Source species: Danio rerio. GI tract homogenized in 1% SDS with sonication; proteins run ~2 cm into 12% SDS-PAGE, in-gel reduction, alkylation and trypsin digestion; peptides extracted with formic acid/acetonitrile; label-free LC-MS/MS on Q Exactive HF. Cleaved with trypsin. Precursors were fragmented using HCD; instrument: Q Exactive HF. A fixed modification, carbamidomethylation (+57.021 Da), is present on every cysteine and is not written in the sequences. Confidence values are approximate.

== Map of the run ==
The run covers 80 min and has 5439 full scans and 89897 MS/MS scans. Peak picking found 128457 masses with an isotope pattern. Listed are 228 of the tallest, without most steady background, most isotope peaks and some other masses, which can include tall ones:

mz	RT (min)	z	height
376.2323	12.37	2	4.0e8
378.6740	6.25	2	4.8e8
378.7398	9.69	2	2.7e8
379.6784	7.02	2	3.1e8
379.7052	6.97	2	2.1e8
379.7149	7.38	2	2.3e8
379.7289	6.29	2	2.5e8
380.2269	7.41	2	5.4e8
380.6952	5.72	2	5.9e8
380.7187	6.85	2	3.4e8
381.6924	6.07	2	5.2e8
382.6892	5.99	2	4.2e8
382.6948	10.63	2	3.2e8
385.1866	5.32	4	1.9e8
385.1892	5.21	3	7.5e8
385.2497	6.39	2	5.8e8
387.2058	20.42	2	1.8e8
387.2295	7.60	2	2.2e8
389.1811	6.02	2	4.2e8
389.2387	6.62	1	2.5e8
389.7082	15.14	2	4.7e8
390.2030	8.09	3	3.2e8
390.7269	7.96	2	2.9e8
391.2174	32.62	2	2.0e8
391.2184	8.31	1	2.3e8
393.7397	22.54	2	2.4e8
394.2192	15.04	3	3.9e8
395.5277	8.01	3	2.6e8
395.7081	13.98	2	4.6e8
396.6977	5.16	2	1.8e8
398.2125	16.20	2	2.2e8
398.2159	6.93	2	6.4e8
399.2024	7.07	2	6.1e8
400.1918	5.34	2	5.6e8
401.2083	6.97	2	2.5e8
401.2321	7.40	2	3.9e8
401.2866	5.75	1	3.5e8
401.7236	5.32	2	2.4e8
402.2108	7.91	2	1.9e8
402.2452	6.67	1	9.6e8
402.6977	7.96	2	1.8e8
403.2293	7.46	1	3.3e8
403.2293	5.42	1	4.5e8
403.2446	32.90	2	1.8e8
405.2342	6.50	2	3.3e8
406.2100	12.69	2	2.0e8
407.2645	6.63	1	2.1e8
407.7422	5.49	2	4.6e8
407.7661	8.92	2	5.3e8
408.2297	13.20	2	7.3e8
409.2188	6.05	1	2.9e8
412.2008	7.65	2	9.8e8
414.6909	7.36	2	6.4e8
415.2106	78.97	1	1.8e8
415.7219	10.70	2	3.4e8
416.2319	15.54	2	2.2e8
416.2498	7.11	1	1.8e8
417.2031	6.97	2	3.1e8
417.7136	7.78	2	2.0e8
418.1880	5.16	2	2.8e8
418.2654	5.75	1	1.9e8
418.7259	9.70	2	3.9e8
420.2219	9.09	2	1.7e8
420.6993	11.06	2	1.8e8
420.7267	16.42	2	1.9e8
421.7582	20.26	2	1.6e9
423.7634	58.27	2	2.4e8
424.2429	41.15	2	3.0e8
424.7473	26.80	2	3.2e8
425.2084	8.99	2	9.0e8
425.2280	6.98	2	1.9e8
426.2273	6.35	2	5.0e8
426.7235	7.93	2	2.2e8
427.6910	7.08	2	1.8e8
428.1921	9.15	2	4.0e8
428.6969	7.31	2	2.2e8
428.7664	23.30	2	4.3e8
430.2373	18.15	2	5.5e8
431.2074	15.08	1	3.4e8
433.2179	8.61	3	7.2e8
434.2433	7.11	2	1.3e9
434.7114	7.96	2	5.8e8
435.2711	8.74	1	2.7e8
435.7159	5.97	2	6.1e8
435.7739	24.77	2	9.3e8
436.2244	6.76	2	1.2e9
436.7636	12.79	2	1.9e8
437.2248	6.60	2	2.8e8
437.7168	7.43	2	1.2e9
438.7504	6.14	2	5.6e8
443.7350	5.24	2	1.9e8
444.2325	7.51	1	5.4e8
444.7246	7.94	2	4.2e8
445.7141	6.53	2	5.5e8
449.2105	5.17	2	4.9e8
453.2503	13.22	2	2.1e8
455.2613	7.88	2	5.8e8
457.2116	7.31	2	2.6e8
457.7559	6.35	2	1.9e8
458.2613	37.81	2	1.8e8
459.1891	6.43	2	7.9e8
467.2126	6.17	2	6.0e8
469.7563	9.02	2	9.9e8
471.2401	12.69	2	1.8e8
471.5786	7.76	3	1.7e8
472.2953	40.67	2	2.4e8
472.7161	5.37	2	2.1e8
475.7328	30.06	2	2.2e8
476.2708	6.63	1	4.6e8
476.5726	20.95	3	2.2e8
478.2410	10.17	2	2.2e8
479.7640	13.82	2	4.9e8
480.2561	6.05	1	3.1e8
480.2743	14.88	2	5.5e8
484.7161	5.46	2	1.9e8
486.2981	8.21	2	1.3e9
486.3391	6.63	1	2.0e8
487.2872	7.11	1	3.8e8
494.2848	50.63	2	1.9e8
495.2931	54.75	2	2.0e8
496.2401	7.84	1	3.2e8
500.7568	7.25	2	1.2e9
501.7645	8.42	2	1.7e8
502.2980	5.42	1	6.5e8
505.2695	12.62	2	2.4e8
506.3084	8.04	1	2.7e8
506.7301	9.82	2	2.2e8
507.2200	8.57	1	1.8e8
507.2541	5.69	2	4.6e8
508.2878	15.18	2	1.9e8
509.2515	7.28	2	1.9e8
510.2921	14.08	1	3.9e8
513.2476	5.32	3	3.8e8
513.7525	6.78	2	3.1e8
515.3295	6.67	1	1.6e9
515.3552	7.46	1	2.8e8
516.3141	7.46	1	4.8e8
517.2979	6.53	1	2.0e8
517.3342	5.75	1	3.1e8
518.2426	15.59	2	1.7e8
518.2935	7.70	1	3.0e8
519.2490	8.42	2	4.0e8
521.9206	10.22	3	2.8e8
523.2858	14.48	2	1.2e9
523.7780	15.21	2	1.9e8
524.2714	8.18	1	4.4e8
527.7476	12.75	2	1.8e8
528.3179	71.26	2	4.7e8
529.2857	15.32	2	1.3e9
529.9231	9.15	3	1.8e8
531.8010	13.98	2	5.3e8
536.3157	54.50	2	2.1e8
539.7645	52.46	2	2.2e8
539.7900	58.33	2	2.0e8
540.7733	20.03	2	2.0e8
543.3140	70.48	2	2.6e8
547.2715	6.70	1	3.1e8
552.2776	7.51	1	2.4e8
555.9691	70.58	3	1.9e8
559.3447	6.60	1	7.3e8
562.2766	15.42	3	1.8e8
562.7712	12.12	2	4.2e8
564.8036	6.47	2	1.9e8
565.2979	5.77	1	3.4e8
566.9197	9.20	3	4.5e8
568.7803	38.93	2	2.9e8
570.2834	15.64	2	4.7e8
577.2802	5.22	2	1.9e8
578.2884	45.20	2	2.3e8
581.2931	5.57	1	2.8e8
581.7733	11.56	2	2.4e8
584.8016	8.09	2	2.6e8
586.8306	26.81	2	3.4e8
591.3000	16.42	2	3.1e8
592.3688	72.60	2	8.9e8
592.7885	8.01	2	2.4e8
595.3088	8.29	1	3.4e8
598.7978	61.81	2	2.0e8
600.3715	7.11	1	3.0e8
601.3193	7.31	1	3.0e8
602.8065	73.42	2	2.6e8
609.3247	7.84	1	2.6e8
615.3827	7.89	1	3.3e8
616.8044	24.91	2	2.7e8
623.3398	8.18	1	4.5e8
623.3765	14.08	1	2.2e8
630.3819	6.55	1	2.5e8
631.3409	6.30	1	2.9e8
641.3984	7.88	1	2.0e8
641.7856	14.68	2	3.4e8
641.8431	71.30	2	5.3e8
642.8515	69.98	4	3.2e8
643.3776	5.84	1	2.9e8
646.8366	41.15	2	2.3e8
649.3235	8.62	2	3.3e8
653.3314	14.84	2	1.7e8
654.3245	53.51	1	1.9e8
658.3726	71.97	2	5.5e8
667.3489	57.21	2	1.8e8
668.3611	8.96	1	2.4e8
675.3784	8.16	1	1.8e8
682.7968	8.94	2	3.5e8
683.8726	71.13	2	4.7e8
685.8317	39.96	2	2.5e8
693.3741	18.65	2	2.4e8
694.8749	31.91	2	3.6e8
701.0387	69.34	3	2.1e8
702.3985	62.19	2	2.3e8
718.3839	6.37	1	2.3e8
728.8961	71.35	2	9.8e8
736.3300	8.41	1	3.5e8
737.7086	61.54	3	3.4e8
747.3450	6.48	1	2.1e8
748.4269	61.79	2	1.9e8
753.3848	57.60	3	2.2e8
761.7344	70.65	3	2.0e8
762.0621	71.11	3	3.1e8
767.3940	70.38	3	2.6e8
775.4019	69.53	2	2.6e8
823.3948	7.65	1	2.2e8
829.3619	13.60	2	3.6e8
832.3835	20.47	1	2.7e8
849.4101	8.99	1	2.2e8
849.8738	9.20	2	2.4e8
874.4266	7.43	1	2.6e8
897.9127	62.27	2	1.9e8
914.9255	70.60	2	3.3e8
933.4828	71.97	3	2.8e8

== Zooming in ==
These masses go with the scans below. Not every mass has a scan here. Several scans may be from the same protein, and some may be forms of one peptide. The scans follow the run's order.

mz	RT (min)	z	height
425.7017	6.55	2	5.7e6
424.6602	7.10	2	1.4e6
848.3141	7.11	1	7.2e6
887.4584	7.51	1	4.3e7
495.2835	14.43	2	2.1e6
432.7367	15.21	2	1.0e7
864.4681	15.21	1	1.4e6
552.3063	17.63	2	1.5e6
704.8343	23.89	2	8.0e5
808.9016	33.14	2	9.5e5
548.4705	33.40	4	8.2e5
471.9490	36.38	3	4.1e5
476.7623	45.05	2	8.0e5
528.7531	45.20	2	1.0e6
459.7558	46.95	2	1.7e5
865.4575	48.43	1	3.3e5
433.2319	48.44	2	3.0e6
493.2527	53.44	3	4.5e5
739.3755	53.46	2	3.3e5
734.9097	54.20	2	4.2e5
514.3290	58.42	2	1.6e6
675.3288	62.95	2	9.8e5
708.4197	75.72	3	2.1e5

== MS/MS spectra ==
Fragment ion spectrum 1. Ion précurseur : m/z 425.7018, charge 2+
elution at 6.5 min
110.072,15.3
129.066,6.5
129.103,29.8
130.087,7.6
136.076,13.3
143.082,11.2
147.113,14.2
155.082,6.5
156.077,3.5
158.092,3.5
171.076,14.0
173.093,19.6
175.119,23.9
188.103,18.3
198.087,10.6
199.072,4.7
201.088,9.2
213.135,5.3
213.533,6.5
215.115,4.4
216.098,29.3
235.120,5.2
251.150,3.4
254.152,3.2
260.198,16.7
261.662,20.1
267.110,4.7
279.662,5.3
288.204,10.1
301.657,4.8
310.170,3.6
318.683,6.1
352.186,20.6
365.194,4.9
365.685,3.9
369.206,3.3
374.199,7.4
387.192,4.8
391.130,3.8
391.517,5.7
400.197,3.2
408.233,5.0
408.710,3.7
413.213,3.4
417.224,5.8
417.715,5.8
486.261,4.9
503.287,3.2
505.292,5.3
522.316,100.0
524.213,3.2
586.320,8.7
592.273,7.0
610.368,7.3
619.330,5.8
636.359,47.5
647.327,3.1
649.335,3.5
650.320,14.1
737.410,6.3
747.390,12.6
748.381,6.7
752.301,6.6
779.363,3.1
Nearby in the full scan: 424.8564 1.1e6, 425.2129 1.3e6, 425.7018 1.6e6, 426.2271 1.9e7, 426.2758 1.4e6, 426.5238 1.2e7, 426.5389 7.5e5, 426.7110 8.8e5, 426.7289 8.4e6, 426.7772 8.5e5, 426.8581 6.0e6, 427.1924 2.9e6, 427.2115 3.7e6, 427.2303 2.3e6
Leading candidate: AEM(+15.99)QDLK
Confidence: good
From: Rho GTPase-activating protein gacN (si:ch211-1a19.3, A0A0R4IVF2)
Annotation: 147.113 y1, 260.198 y2, 503.287 y4, 650.320 y5, 779.363 y6, 201.088 b2, 129.103 y1-H2O, 130.087 y1-NH3, 486.261 y4-NH3, 586.320 y5-CH4SO, 173.093 a2

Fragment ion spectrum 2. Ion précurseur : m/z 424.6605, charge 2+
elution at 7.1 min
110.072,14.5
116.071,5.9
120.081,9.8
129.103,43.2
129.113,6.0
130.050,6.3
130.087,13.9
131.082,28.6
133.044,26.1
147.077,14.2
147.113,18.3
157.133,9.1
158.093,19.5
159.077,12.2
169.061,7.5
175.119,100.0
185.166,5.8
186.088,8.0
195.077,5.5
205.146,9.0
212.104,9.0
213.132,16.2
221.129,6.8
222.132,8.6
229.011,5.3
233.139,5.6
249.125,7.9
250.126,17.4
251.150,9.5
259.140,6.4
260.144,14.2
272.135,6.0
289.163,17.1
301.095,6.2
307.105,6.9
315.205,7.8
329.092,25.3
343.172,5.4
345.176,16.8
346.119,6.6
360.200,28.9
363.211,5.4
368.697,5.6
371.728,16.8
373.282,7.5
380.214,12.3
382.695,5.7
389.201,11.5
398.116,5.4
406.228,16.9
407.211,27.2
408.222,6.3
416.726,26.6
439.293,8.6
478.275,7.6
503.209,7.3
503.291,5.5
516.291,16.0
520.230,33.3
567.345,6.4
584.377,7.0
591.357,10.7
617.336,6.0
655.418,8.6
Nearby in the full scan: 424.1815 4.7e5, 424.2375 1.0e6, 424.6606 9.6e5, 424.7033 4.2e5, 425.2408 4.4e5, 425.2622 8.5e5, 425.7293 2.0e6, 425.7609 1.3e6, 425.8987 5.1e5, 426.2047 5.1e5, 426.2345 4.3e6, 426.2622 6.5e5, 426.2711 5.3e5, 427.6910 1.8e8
Leading candidate: (-17.03)-QGCCANR
Confidence: firm
From: Uncharacterized protein LOC563398 (tm4sf21b, A9UL52)
Annotation: 175.119 y1, 289.163 y2, 360.200 y3, 520.230 y4, 169.061 b2, 329.092 b3, 158.093 y1-NH3, 272.135 y2-NH3, 343.172 y3-NH3, 503.209 y4-NH3, 301.095 a3, 346.119 internal-CAN, 129.113 immonium R, 133.044 immonium C(cam)

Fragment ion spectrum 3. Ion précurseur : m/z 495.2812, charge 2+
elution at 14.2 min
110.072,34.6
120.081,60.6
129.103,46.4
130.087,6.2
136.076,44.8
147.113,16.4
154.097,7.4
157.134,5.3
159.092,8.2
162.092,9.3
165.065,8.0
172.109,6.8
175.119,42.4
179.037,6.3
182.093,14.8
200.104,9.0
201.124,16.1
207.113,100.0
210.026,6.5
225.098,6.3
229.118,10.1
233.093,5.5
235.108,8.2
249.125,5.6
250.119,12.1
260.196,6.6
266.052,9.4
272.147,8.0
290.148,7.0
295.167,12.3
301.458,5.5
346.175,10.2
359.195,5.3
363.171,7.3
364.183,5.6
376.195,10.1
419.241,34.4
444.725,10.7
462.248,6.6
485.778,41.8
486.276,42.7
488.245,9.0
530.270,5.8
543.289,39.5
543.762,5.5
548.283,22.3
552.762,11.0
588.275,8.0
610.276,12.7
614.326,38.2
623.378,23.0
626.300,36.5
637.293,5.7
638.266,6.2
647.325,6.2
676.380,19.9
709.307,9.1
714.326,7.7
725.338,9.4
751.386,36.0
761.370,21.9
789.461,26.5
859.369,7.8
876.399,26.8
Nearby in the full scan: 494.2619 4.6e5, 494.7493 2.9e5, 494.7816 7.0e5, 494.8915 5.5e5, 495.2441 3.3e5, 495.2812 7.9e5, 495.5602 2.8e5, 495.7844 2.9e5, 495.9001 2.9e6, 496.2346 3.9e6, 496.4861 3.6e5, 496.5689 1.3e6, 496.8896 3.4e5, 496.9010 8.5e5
Leading candidate: no peptide assigned

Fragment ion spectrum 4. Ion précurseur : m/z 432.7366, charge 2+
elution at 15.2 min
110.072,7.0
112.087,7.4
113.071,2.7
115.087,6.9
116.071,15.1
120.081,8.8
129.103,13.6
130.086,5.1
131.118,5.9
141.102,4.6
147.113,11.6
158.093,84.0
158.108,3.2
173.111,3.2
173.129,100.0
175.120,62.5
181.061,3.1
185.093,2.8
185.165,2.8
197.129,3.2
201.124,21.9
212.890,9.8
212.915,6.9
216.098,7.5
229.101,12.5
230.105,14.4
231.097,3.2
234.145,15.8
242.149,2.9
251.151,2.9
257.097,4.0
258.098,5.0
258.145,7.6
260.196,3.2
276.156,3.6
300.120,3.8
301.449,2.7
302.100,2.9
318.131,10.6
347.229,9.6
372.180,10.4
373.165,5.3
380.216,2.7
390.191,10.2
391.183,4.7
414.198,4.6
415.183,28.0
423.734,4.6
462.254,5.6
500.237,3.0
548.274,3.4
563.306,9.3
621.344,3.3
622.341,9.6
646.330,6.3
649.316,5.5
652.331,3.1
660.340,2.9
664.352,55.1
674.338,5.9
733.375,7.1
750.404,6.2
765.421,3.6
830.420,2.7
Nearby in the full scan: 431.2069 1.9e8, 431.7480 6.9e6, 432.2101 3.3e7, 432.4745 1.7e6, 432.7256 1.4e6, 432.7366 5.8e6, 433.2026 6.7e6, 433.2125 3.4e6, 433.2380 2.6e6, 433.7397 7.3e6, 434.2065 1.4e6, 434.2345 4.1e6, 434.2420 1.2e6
Leading candidate: SLTTDLSK
Confidence: firm
From: Metalloendopeptidase (mep1a.1, Q5RHM1)
Annotation: 147.113 y1, 234.145 y2, 347.229 y3, 462.254 y4, 563.306 y5, 664.352 y6, 201.124 b2, 129.103 y1-H2O, 130.086 y1-NH3, 380.216 y7-H2O 2+, 500.237 b5-H2O, 173.129 a2, 423.734 prec-H2O 2+, 300.120 internal-TTD-H2O, 318.131 internal-TTD

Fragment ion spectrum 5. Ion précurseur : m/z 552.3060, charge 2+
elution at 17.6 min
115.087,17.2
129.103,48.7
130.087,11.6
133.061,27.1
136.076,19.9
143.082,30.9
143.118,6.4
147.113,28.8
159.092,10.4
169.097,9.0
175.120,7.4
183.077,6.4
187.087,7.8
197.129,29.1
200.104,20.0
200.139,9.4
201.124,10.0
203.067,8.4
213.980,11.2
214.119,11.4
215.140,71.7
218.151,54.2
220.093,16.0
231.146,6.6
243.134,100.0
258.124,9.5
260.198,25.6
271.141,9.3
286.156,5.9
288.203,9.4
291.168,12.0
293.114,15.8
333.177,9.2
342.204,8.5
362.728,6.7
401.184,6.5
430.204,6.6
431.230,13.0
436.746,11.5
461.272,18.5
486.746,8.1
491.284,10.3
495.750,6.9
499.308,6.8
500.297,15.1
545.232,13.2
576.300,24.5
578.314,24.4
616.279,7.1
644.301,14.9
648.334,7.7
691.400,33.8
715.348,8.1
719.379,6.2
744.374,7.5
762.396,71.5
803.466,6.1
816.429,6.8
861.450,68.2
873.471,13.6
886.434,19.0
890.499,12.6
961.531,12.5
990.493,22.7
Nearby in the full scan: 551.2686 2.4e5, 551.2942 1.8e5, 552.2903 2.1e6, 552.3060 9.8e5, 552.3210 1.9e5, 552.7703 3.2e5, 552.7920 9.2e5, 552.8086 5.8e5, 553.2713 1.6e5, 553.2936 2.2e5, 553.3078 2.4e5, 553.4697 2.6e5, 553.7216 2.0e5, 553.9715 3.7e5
Leading candidate: AAAQALSSIGSK
Confidence: firm
From: Phosphopantothenate--cysteine ligase (ppcs, Q1JPU8)
Annotation: 147.113 y1, 291.168 y3, 491.284 y5, 578.314 y6, 691.400 y7, 890.499 y9, 961.531 y10, 143.082 b2, 214.119 b3, 129.103 y1-H2O, 130.087 y1-NH3, 873.471 y9-NH3, 436.746 y9-H2O 2+, 115.087 a2
Looks chimeric with: LEVWDKDAK (2+), giving 218.151 y2, 243.134 b2, 333.177 y3, 342.204 b3, 461.272 y4, 576.300 y5, 861.450 y7, 886.434 b7, 990.493 y8

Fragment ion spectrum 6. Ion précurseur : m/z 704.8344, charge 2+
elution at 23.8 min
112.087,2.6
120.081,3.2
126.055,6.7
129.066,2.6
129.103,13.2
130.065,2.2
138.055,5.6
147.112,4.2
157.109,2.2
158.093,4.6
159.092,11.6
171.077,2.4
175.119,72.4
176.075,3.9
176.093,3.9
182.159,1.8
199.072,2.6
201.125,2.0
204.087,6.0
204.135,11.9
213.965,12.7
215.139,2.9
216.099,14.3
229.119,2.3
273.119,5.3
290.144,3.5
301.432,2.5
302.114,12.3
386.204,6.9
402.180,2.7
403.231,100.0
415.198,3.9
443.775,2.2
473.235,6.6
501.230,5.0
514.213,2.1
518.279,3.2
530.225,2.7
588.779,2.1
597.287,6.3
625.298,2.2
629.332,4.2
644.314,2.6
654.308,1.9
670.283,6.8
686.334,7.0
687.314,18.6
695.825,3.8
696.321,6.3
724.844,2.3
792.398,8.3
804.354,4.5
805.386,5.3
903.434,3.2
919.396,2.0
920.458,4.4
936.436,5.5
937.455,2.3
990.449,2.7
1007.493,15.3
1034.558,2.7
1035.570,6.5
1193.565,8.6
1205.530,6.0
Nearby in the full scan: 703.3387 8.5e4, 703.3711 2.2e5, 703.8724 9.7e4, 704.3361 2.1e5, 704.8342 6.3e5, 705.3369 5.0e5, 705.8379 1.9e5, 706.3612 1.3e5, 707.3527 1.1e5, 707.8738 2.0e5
Leading candidate: no reliable match

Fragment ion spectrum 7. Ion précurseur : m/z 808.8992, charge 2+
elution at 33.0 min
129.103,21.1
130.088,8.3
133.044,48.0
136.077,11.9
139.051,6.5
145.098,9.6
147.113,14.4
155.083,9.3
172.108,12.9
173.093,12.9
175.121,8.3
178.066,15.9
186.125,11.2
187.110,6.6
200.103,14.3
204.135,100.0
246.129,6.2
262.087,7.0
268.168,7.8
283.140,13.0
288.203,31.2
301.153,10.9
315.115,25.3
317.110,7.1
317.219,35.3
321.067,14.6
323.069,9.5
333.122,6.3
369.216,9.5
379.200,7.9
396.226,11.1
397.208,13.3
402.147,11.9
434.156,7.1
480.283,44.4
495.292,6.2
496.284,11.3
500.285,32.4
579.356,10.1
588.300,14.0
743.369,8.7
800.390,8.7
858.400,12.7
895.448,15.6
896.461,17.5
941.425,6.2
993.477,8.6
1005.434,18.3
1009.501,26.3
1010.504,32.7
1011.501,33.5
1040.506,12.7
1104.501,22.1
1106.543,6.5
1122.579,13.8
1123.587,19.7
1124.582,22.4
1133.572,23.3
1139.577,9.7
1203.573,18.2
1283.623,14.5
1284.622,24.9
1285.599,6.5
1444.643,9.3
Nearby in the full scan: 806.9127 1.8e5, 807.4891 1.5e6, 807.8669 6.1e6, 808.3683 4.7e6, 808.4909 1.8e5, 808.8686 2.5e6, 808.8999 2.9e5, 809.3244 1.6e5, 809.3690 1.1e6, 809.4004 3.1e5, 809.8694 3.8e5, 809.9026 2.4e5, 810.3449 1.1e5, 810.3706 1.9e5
Leading candidate: QATIVVM(+15.99)DQDPDIR
Confidence: firm
From: Metalloendopeptidase (mep1a.1, Q5RHM1)
Annotation: 175.121 y1, 288.203 y2, 500.285 y4, 743.369 y6, 858.400 y7, 1005.434 y8, 1104.501 y9, 1203.573 y10, 200.103 b2, 301.153 b3, 1040.506 y9-CH4SO, 1139.577 y10-CH4SO, 283.140 b3-H2O, 396.226 b4-H2O, 397.208 b4-NH3, 495.292 b5-H2O, 496.284 b5-NH3, 172.108 a2, 800.390 prec-NH3 2+
Looks chimeric with: ATCCLNSNDVYIGK (2+), giving 147.113 y1, 173.093 b2, 204.135 y2, 317.219 y3, 333.122 b3, 480.283 y4, 579.356 y5, 1009.501 y9, 1122.579 y10

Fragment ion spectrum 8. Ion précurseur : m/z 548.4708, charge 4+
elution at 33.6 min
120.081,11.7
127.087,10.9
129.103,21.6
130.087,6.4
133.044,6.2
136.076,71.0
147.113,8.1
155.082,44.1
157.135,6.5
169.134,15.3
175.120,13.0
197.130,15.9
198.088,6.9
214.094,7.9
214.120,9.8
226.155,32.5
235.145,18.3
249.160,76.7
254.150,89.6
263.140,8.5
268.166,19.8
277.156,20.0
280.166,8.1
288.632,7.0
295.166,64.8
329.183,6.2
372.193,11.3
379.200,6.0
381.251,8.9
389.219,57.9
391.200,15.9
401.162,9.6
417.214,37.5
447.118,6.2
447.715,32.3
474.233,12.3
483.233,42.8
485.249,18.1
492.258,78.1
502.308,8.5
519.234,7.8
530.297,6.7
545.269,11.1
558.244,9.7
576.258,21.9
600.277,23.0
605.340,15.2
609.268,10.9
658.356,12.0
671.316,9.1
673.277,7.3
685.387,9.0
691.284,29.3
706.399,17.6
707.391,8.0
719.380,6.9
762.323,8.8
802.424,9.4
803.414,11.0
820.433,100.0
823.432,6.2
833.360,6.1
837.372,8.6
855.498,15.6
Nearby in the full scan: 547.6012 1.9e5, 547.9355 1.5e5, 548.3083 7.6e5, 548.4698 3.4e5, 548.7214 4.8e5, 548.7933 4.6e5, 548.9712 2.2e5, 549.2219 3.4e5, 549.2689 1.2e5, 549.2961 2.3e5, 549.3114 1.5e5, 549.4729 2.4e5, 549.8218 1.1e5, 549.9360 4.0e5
Leading candidate: no confident match

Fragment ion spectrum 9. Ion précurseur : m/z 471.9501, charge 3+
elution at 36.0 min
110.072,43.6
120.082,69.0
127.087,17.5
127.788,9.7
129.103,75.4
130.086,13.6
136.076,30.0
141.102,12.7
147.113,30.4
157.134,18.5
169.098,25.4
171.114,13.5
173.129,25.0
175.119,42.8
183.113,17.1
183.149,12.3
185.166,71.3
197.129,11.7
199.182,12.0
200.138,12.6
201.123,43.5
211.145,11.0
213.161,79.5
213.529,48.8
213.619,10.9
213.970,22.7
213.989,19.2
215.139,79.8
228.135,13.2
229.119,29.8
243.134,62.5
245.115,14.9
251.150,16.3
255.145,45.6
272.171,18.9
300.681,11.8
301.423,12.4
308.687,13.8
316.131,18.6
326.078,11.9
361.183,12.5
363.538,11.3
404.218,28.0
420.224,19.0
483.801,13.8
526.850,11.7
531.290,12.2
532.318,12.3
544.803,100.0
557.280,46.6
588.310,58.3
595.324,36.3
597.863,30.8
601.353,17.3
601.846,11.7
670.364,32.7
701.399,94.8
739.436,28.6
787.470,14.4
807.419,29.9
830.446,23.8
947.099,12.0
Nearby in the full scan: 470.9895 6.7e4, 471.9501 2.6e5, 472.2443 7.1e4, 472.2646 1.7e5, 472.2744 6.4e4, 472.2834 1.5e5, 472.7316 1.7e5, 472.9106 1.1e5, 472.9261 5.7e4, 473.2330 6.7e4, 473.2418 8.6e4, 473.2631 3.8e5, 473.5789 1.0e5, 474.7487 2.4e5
Leading candidate: VLIPAIHIHSTGR
Confidence: firm
From: Uncharacterized protein LOC563398 (tm4sf21b, A9UL52)
Annotation: 175.119 y1, 420.224 y4, 557.280 y5, 670.364 y6, 807.419 y7, 404.218 y7 2+, 544.803 y10 2+, 363.538 y10 3+, 601.353 y11 2+, 213.161 b2, 532.318 b10-H2O 2+, 185.166 a2, 110.072 immonium H

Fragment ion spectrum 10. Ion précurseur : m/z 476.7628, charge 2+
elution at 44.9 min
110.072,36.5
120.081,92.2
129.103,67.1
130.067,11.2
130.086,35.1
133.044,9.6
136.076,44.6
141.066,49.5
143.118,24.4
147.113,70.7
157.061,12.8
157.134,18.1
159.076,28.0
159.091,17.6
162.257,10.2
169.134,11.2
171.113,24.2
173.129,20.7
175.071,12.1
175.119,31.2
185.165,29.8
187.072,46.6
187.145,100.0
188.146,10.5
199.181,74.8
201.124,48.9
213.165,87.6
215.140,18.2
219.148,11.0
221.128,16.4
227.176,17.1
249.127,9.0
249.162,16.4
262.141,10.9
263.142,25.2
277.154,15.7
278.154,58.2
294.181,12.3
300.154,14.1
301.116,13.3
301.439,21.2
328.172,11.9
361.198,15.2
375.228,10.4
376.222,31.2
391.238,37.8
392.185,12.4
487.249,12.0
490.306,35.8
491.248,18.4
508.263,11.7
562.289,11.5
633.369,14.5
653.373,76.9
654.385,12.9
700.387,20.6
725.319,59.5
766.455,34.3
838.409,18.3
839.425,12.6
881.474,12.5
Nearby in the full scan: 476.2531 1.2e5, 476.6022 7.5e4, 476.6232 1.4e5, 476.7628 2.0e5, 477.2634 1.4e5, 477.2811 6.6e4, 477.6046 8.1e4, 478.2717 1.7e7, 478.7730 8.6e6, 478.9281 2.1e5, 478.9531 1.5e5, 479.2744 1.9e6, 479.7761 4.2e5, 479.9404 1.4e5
Leading candidate: ADIYVIMK
Confidence: firm
From: N-acyl-aromatic-L-amino acid amidohydrolase (carboxylate-forming) A (acy3.1, Q6DHI0) (or a close relative)
Annotation: 147.113 y1, 278.154 y2, 391.238 y3, 490.306 y4, 653.373 y5, 766.455 y6, 881.474 y7, 187.072 b2, 300.154 b3, 562.289 b5, 129.103 y1-H2O, 130.086 y1-NH3, 159.076 a2, 376.222 internal-IYV, 392.185 internal-DIY, 491.248 internal-DIYV, 136.076 immonium Y

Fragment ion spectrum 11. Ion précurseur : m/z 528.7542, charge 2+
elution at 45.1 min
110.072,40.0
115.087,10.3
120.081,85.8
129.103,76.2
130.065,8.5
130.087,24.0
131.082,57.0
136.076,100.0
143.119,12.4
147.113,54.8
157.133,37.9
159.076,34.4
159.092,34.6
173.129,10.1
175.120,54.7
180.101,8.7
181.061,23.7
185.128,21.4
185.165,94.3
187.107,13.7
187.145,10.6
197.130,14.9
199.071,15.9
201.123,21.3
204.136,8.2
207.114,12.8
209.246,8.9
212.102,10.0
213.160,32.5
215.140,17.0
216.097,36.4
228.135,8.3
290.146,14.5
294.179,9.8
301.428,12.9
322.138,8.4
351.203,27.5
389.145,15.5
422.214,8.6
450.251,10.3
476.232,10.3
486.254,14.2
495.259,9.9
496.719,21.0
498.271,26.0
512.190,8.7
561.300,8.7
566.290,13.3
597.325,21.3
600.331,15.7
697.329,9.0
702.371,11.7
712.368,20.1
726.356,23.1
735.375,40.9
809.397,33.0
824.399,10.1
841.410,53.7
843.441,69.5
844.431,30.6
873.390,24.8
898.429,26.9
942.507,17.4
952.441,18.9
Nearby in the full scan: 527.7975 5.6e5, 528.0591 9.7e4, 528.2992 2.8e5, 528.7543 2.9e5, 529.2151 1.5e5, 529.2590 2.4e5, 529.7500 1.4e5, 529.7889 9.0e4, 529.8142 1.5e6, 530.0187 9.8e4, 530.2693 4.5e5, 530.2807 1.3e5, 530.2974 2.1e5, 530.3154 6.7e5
Leading candidate: SQEDVFGFK
Confidence: firm
From: Lysosomal Pro-X carboxypeptidase (prcp, A0A8M3ASI7)
Annotation: 147.113 y1, 294.179 y2, 351.203 y3, 498.271 y4, 712.368 y6, 841.410 y7, 216.097 b2, 129.103 y1-H2O, 130.087 y1-NH3, 952.441 y8-NH3, 476.232 y8-H2O 2+, 199.071 b2-NH3, 120.081 immonium F

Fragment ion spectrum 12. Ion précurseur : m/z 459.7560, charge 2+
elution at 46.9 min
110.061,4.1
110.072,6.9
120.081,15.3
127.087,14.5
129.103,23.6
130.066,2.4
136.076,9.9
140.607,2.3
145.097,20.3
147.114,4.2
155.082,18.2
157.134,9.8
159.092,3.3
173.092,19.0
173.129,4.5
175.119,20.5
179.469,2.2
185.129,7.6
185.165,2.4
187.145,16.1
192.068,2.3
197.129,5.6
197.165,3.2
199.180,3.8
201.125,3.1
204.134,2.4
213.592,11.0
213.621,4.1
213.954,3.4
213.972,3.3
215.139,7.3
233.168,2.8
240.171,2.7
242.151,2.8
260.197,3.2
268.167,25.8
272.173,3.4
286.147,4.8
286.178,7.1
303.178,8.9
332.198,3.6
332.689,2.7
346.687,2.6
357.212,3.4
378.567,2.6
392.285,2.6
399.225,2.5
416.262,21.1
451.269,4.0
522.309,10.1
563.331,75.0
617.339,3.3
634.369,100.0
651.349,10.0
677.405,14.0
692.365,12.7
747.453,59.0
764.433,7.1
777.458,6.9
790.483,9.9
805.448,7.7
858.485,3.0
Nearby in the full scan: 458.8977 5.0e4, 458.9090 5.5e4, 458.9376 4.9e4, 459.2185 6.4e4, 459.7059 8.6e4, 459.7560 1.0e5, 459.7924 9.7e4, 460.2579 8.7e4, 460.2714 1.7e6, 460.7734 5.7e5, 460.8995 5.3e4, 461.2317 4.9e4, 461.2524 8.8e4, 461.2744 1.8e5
Leading candidate: GPLEAYLR
Confidence: firm
From: Aminopeptidase (anpepla, A0A8M1QVB8)
Annotation: 175.119 y1, 451.269 y3, 522.309 y4, 651.349 y5, 764.433 y6, 155.082 b2, 268.167 b3, 127.087 a2, 240.171 a3, 136.076 immonium Y

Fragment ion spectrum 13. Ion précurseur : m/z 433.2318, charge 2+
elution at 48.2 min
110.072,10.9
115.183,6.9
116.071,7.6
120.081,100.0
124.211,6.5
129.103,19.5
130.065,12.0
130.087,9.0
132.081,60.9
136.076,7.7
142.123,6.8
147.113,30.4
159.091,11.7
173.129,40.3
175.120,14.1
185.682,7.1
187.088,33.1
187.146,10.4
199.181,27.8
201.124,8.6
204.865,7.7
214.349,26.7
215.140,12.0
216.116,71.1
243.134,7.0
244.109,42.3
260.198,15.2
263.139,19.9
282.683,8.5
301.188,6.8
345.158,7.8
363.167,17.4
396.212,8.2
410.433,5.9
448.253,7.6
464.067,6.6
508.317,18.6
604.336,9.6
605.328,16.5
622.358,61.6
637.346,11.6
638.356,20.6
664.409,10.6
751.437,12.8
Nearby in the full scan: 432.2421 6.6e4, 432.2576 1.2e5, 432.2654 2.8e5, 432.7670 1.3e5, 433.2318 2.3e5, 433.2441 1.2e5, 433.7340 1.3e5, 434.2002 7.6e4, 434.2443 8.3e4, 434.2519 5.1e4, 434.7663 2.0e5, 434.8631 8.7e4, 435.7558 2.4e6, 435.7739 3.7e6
Leading candidate: GWNTFIK
Confidence: good
From: Metalloendopeptidase (mep1a.1, Q5RHM1)
Annotation: 147.113 y1, 260.198 y2, 508.317 y4, 622.358 y5, 244.109 b2, 129.103 y1-H2O, 130.087 y1-NH3, 605.328 y5-NH3, 396.212 y6-NH3 2+, 216.116 a2, 345.158 internal-NTF-H2O, 363.167 internal-NTF, 120.081 immonium F, 159.091 immonium W

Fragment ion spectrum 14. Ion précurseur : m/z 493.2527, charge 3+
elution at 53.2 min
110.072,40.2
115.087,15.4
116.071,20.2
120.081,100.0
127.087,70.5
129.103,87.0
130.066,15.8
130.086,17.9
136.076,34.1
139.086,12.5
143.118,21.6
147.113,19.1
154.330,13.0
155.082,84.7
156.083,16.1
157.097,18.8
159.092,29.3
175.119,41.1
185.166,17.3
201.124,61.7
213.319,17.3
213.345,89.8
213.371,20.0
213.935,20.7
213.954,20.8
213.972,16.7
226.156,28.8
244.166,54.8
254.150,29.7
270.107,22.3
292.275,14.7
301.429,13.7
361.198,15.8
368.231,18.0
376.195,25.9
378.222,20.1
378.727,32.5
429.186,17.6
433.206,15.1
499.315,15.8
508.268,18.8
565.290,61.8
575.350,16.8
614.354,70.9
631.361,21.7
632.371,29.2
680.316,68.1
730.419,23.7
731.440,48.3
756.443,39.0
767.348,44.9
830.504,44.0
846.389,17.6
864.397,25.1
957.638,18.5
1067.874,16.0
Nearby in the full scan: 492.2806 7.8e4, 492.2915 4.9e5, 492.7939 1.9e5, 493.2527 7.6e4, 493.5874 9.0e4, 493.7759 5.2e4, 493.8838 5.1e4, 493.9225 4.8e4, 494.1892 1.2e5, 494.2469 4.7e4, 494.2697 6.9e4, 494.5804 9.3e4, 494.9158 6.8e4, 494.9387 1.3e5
Leading candidate: KVGTLDPSDGFWR
Confidence: firm
From: Metalloendopeptidase (mep1a.1, Q5RHM1)
Annotation: 175.119 y1, 361.198 y2, 508.268 y3, 565.290 y4, 680.316 y5, 767.348 y6, 864.397 y7, 614.354 b6, 846.389 y7-H2O, 368.231 b4-H2O, 120.081 immonium F, 159.092 immonium W

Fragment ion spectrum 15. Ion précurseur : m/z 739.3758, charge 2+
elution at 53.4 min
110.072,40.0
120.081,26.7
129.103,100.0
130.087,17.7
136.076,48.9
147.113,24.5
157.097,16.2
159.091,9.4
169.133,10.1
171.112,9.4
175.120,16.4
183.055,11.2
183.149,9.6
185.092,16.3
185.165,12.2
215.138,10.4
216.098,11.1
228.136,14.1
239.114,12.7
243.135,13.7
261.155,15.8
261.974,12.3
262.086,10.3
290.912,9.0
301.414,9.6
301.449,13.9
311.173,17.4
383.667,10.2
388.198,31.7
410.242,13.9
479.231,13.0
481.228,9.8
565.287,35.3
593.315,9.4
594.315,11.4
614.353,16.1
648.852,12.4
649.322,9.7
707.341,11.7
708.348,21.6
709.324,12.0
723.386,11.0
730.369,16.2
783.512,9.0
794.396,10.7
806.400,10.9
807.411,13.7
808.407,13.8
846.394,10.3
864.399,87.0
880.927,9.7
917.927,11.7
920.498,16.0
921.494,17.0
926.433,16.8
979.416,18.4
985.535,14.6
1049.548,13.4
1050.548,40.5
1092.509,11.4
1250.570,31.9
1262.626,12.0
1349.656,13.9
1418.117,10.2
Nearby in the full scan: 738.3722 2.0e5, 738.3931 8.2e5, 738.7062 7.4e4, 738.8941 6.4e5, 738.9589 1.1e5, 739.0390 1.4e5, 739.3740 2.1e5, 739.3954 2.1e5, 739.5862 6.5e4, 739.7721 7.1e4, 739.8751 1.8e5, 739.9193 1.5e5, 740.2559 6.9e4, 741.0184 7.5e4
Same neutral mass as scan 14, at another charge and at about the same time. Recurring here: scan 14's b6, y1, y4 and y7.
Leading candidate: KVGTLDPSDGFWR
Confidence: firm
From: Metalloendopeptidase (mep1a.1, Q5RHM1)
Annotation: 175.120 y1, 565.287 y4, 864.399 y7, 979.416 y8, 1092.509 y9, 1250.570 y11, 1349.656 y12, 614.353 b6, 846.394 y7-H2O, 730.369 prec-H2O 2+, 120.081 immonium F, 159.091 immonium W

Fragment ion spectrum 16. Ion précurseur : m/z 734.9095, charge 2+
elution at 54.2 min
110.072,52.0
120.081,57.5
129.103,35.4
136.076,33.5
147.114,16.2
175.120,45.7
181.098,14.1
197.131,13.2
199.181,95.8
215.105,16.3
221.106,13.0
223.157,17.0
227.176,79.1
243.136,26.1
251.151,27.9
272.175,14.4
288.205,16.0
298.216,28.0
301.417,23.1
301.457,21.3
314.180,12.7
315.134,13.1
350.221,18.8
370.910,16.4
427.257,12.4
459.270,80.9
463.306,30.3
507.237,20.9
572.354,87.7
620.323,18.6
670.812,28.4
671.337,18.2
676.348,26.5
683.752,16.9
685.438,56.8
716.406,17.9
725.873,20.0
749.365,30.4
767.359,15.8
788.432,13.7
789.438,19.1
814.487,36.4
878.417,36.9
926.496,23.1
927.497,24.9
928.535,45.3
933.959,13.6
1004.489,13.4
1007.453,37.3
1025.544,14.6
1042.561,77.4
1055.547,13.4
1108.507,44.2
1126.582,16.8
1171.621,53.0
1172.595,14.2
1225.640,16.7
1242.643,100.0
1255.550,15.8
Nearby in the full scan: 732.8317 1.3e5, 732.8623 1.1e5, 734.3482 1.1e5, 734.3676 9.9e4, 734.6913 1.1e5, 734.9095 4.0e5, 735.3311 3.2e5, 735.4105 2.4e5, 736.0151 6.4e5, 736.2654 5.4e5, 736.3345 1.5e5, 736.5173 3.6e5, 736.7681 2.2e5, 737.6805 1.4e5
Leading candidate: LLAENNEIIGNIR
Confidence: firm
From: Alpha-mannosidase (man2a1, A0A0R4IVS5)
Annotation: 175.120 y1, 288.205 y2, 459.270 y4, 572.354 y5, 685.438 y6, 814.487 y7, 928.535 y8, 1042.561 y9, 1171.621 y10, 1242.643 y11, 227.176 b2, 298.216 b3, 427.257 b4, 1025.544 y9-NH3, 1225.640 y11-NH3, 767.359 b7-NH3, 199.181 a2, 243.136 internal-EI, 315.134 internal-AEN
Looks chimeric with: VDFTEEEISNMR (2+), giving 215.105 b2, 507.237 y4, 620.323 y5, 749.365 y6, 1007.453 y8

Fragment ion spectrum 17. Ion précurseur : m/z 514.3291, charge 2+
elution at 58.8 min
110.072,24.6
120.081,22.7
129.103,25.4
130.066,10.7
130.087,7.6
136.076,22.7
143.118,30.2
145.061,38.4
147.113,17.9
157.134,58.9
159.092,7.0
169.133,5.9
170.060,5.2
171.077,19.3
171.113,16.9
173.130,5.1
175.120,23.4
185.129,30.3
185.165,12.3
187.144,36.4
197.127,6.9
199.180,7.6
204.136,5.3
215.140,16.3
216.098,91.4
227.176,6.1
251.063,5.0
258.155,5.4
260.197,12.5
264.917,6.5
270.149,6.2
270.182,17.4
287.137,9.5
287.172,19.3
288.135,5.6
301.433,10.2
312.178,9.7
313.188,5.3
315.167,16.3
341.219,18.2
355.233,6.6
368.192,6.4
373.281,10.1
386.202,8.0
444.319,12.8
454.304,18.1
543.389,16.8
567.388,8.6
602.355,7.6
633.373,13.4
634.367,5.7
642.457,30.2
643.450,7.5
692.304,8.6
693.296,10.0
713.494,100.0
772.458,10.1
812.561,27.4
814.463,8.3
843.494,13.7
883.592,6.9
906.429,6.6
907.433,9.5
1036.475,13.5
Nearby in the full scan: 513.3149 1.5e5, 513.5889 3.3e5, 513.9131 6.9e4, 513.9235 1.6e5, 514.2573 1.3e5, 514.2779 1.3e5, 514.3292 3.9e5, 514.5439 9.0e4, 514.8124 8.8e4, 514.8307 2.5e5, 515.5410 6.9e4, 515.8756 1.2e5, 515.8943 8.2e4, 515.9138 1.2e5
Leading candidate: SGAVAVVALLK
Confidence: firm
From: Uncharacterized protein LOC563398 (tm4sf21b, A9UL52)
Annotation: 147.113 y1, 260.197 y2, 373.281 y3, 444.319 y4, 543.389 y5, 642.457 y6, 713.494 y7, 812.561 y8, 883.592 y9, 145.061 b2, 216.098 b3, 315.167 b4, 386.202 b5, 129.103 y1-H2O, 130.087 y1-NH3, 368.192 b5-H2O, 287.172 a4, 270.182 internal-VAV, 341.219 internal-AVAV

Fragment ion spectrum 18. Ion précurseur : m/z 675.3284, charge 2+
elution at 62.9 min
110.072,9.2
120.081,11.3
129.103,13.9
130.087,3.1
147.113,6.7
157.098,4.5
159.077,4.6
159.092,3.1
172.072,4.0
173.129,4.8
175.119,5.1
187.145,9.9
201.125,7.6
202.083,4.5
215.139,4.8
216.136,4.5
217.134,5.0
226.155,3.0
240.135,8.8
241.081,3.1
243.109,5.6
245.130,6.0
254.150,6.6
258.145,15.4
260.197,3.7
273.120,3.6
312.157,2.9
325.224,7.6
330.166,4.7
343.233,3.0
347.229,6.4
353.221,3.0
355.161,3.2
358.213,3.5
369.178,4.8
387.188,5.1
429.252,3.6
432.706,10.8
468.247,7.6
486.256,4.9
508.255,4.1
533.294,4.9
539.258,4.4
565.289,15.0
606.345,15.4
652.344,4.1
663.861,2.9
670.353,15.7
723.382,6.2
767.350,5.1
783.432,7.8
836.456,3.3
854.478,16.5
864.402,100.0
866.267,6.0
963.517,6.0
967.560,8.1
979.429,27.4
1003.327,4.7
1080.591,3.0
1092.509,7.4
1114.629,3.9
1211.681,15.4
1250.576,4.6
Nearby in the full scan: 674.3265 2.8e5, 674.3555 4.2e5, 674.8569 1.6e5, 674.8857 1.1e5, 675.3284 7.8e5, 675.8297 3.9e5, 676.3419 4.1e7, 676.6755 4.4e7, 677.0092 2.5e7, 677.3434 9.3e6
Relative to scan 14, the neutral mass is about 128.09 Da lighter. The peaks in common include that scan's y1, y4, y6 and y7. Moved by the same mass: scan 14's b6 to 486.256 (b5 here).
Leading candidate: VGTLDPSDGFWR
Confidence: firm
From: Metalloendopeptidase (mep1a.1, Q5RHM1)
Annotation: 175.119 y1, 565.289 y4, 767.350 y6, 864.402 y7, 432.706 y7 2+, 979.429 y8, 1092.509 y9, 1250.576 y11, 157.098 b2, 258.145 b3, 486.256 b5, 240.135 b3-H2O, 353.221 b4-H2O, 468.247 b5-H2O, 129.103 a2, 159.077 internal-GT, 187.145 internal-TL-CO, 215.139 internal-TL, 312.157 internal-TLD-H2O, 330.166 internal-TLD, 387.188 internal-GTLD, 120.081 immonium F, 159.092 immonium W

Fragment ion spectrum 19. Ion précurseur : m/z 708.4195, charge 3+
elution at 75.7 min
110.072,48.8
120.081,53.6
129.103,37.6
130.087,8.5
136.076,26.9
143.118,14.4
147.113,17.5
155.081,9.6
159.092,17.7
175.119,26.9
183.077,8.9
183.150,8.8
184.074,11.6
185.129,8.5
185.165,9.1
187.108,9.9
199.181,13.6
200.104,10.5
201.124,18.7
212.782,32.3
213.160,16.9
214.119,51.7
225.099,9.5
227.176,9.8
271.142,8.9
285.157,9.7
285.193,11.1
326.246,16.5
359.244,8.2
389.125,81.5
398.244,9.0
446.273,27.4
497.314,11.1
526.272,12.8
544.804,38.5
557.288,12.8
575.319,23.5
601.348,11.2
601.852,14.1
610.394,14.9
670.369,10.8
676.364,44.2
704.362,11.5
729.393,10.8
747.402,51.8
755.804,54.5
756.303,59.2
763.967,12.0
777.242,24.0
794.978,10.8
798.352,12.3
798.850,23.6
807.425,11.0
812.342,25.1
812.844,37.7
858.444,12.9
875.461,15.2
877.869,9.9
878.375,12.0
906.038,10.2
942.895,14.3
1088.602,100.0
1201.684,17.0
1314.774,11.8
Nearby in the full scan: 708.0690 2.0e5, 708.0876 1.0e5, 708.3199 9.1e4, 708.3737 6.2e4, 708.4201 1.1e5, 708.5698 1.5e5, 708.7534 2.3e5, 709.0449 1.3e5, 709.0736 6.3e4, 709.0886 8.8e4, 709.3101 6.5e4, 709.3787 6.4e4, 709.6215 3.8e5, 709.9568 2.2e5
Relative to scan 9, the neutral mass is about 709.41 Da heavier. Recurring here: scan 9's y1, y5, y6, y7, y10 2+ and y11 2+.
Leading candidate: GGVVGGGILVLIPAIHIHSTGR
Confidence: good
From: Uncharacterized protein LOC563398 (tm4sf21b, A9UL52)
Annotation: 175.119 y1, 557.288 y5, 670.369 y6, 807.425 y7, 1088.602 y10, 544.804 y10 2+, 1201.684 y11, 601.348 y11 2+, 1314.774 y12, 763.967 y14 2+, 906.038 y18 2+, 214.119 b3, 271.142 internal-VGGG, 285.157 internal-GGGI, 326.246 internal-ILV, 110.072 immonium H, 601.852 y11 2+ isotope

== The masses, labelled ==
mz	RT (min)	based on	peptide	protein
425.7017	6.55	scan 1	AEM(+15.99)QDLK	si:ch211-1a19.3
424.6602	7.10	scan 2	(-17.03)-QGCCANR	tm4sf21b
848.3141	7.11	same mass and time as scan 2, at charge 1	(-17.03)-QGCCANR	tm4sf21b
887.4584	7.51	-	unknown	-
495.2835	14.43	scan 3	unknown	-
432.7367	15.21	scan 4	SLTTDLSK	mep1a.1
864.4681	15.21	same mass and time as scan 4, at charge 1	SLTTDLSK	mep1a.1
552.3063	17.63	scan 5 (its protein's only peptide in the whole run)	AAAQALSSIGSK	ppcs (rests on one peptide)
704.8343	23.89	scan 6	unknown	-
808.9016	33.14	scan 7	QATIVVM(+15.99)DQDPDIR	mep1a.1
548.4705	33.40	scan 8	unknown	-
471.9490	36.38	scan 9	VLIPAIHIHSTGR	tm4sf21b
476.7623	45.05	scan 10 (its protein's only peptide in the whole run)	ADIYVIMK	acy3.1 (or a close relative) (rests on one peptide)
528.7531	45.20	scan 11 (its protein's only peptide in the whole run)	SQEDVFGFK	prcp (rests on one peptide)
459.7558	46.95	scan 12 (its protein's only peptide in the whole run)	GPLEAYLR	anpepla (rests on one peptide)
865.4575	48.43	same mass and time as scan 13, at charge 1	GWNTFIK	mep1a.1
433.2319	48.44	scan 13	GWNTFIK	mep1a.1
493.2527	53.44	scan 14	KVGTLDPSDGFWR	mep1a.1
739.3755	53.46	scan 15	KVGTLDPSDGFWR	mep1a.1
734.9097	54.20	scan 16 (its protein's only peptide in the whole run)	LLAENNEIIGNIR	man2a1 (rests on one peptide)
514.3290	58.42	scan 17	SGAVAVVALLK	tm4sf21b
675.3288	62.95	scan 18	VGTLDPSDGFWR	mep1a.1
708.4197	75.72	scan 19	GGVVGGGILVLIPAIHIHSTGR	tm4sf21b

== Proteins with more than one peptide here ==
- Scans 2, 9, 17 and 19: 4 peptides of Uncharacterized protein LOC563398 (tm4sf21b, A9UL52). These scans cover residues 56-84 and 104-114 of its 196 residues.
- Scans 4, 7, 13, 14, 15 and 18: 5 peptides of Metalloendopeptidase (mep1a.1, Q5RHM1). These scans cover residues 496-509, 517-524, 537-549 and 554-560 of its 598 residues.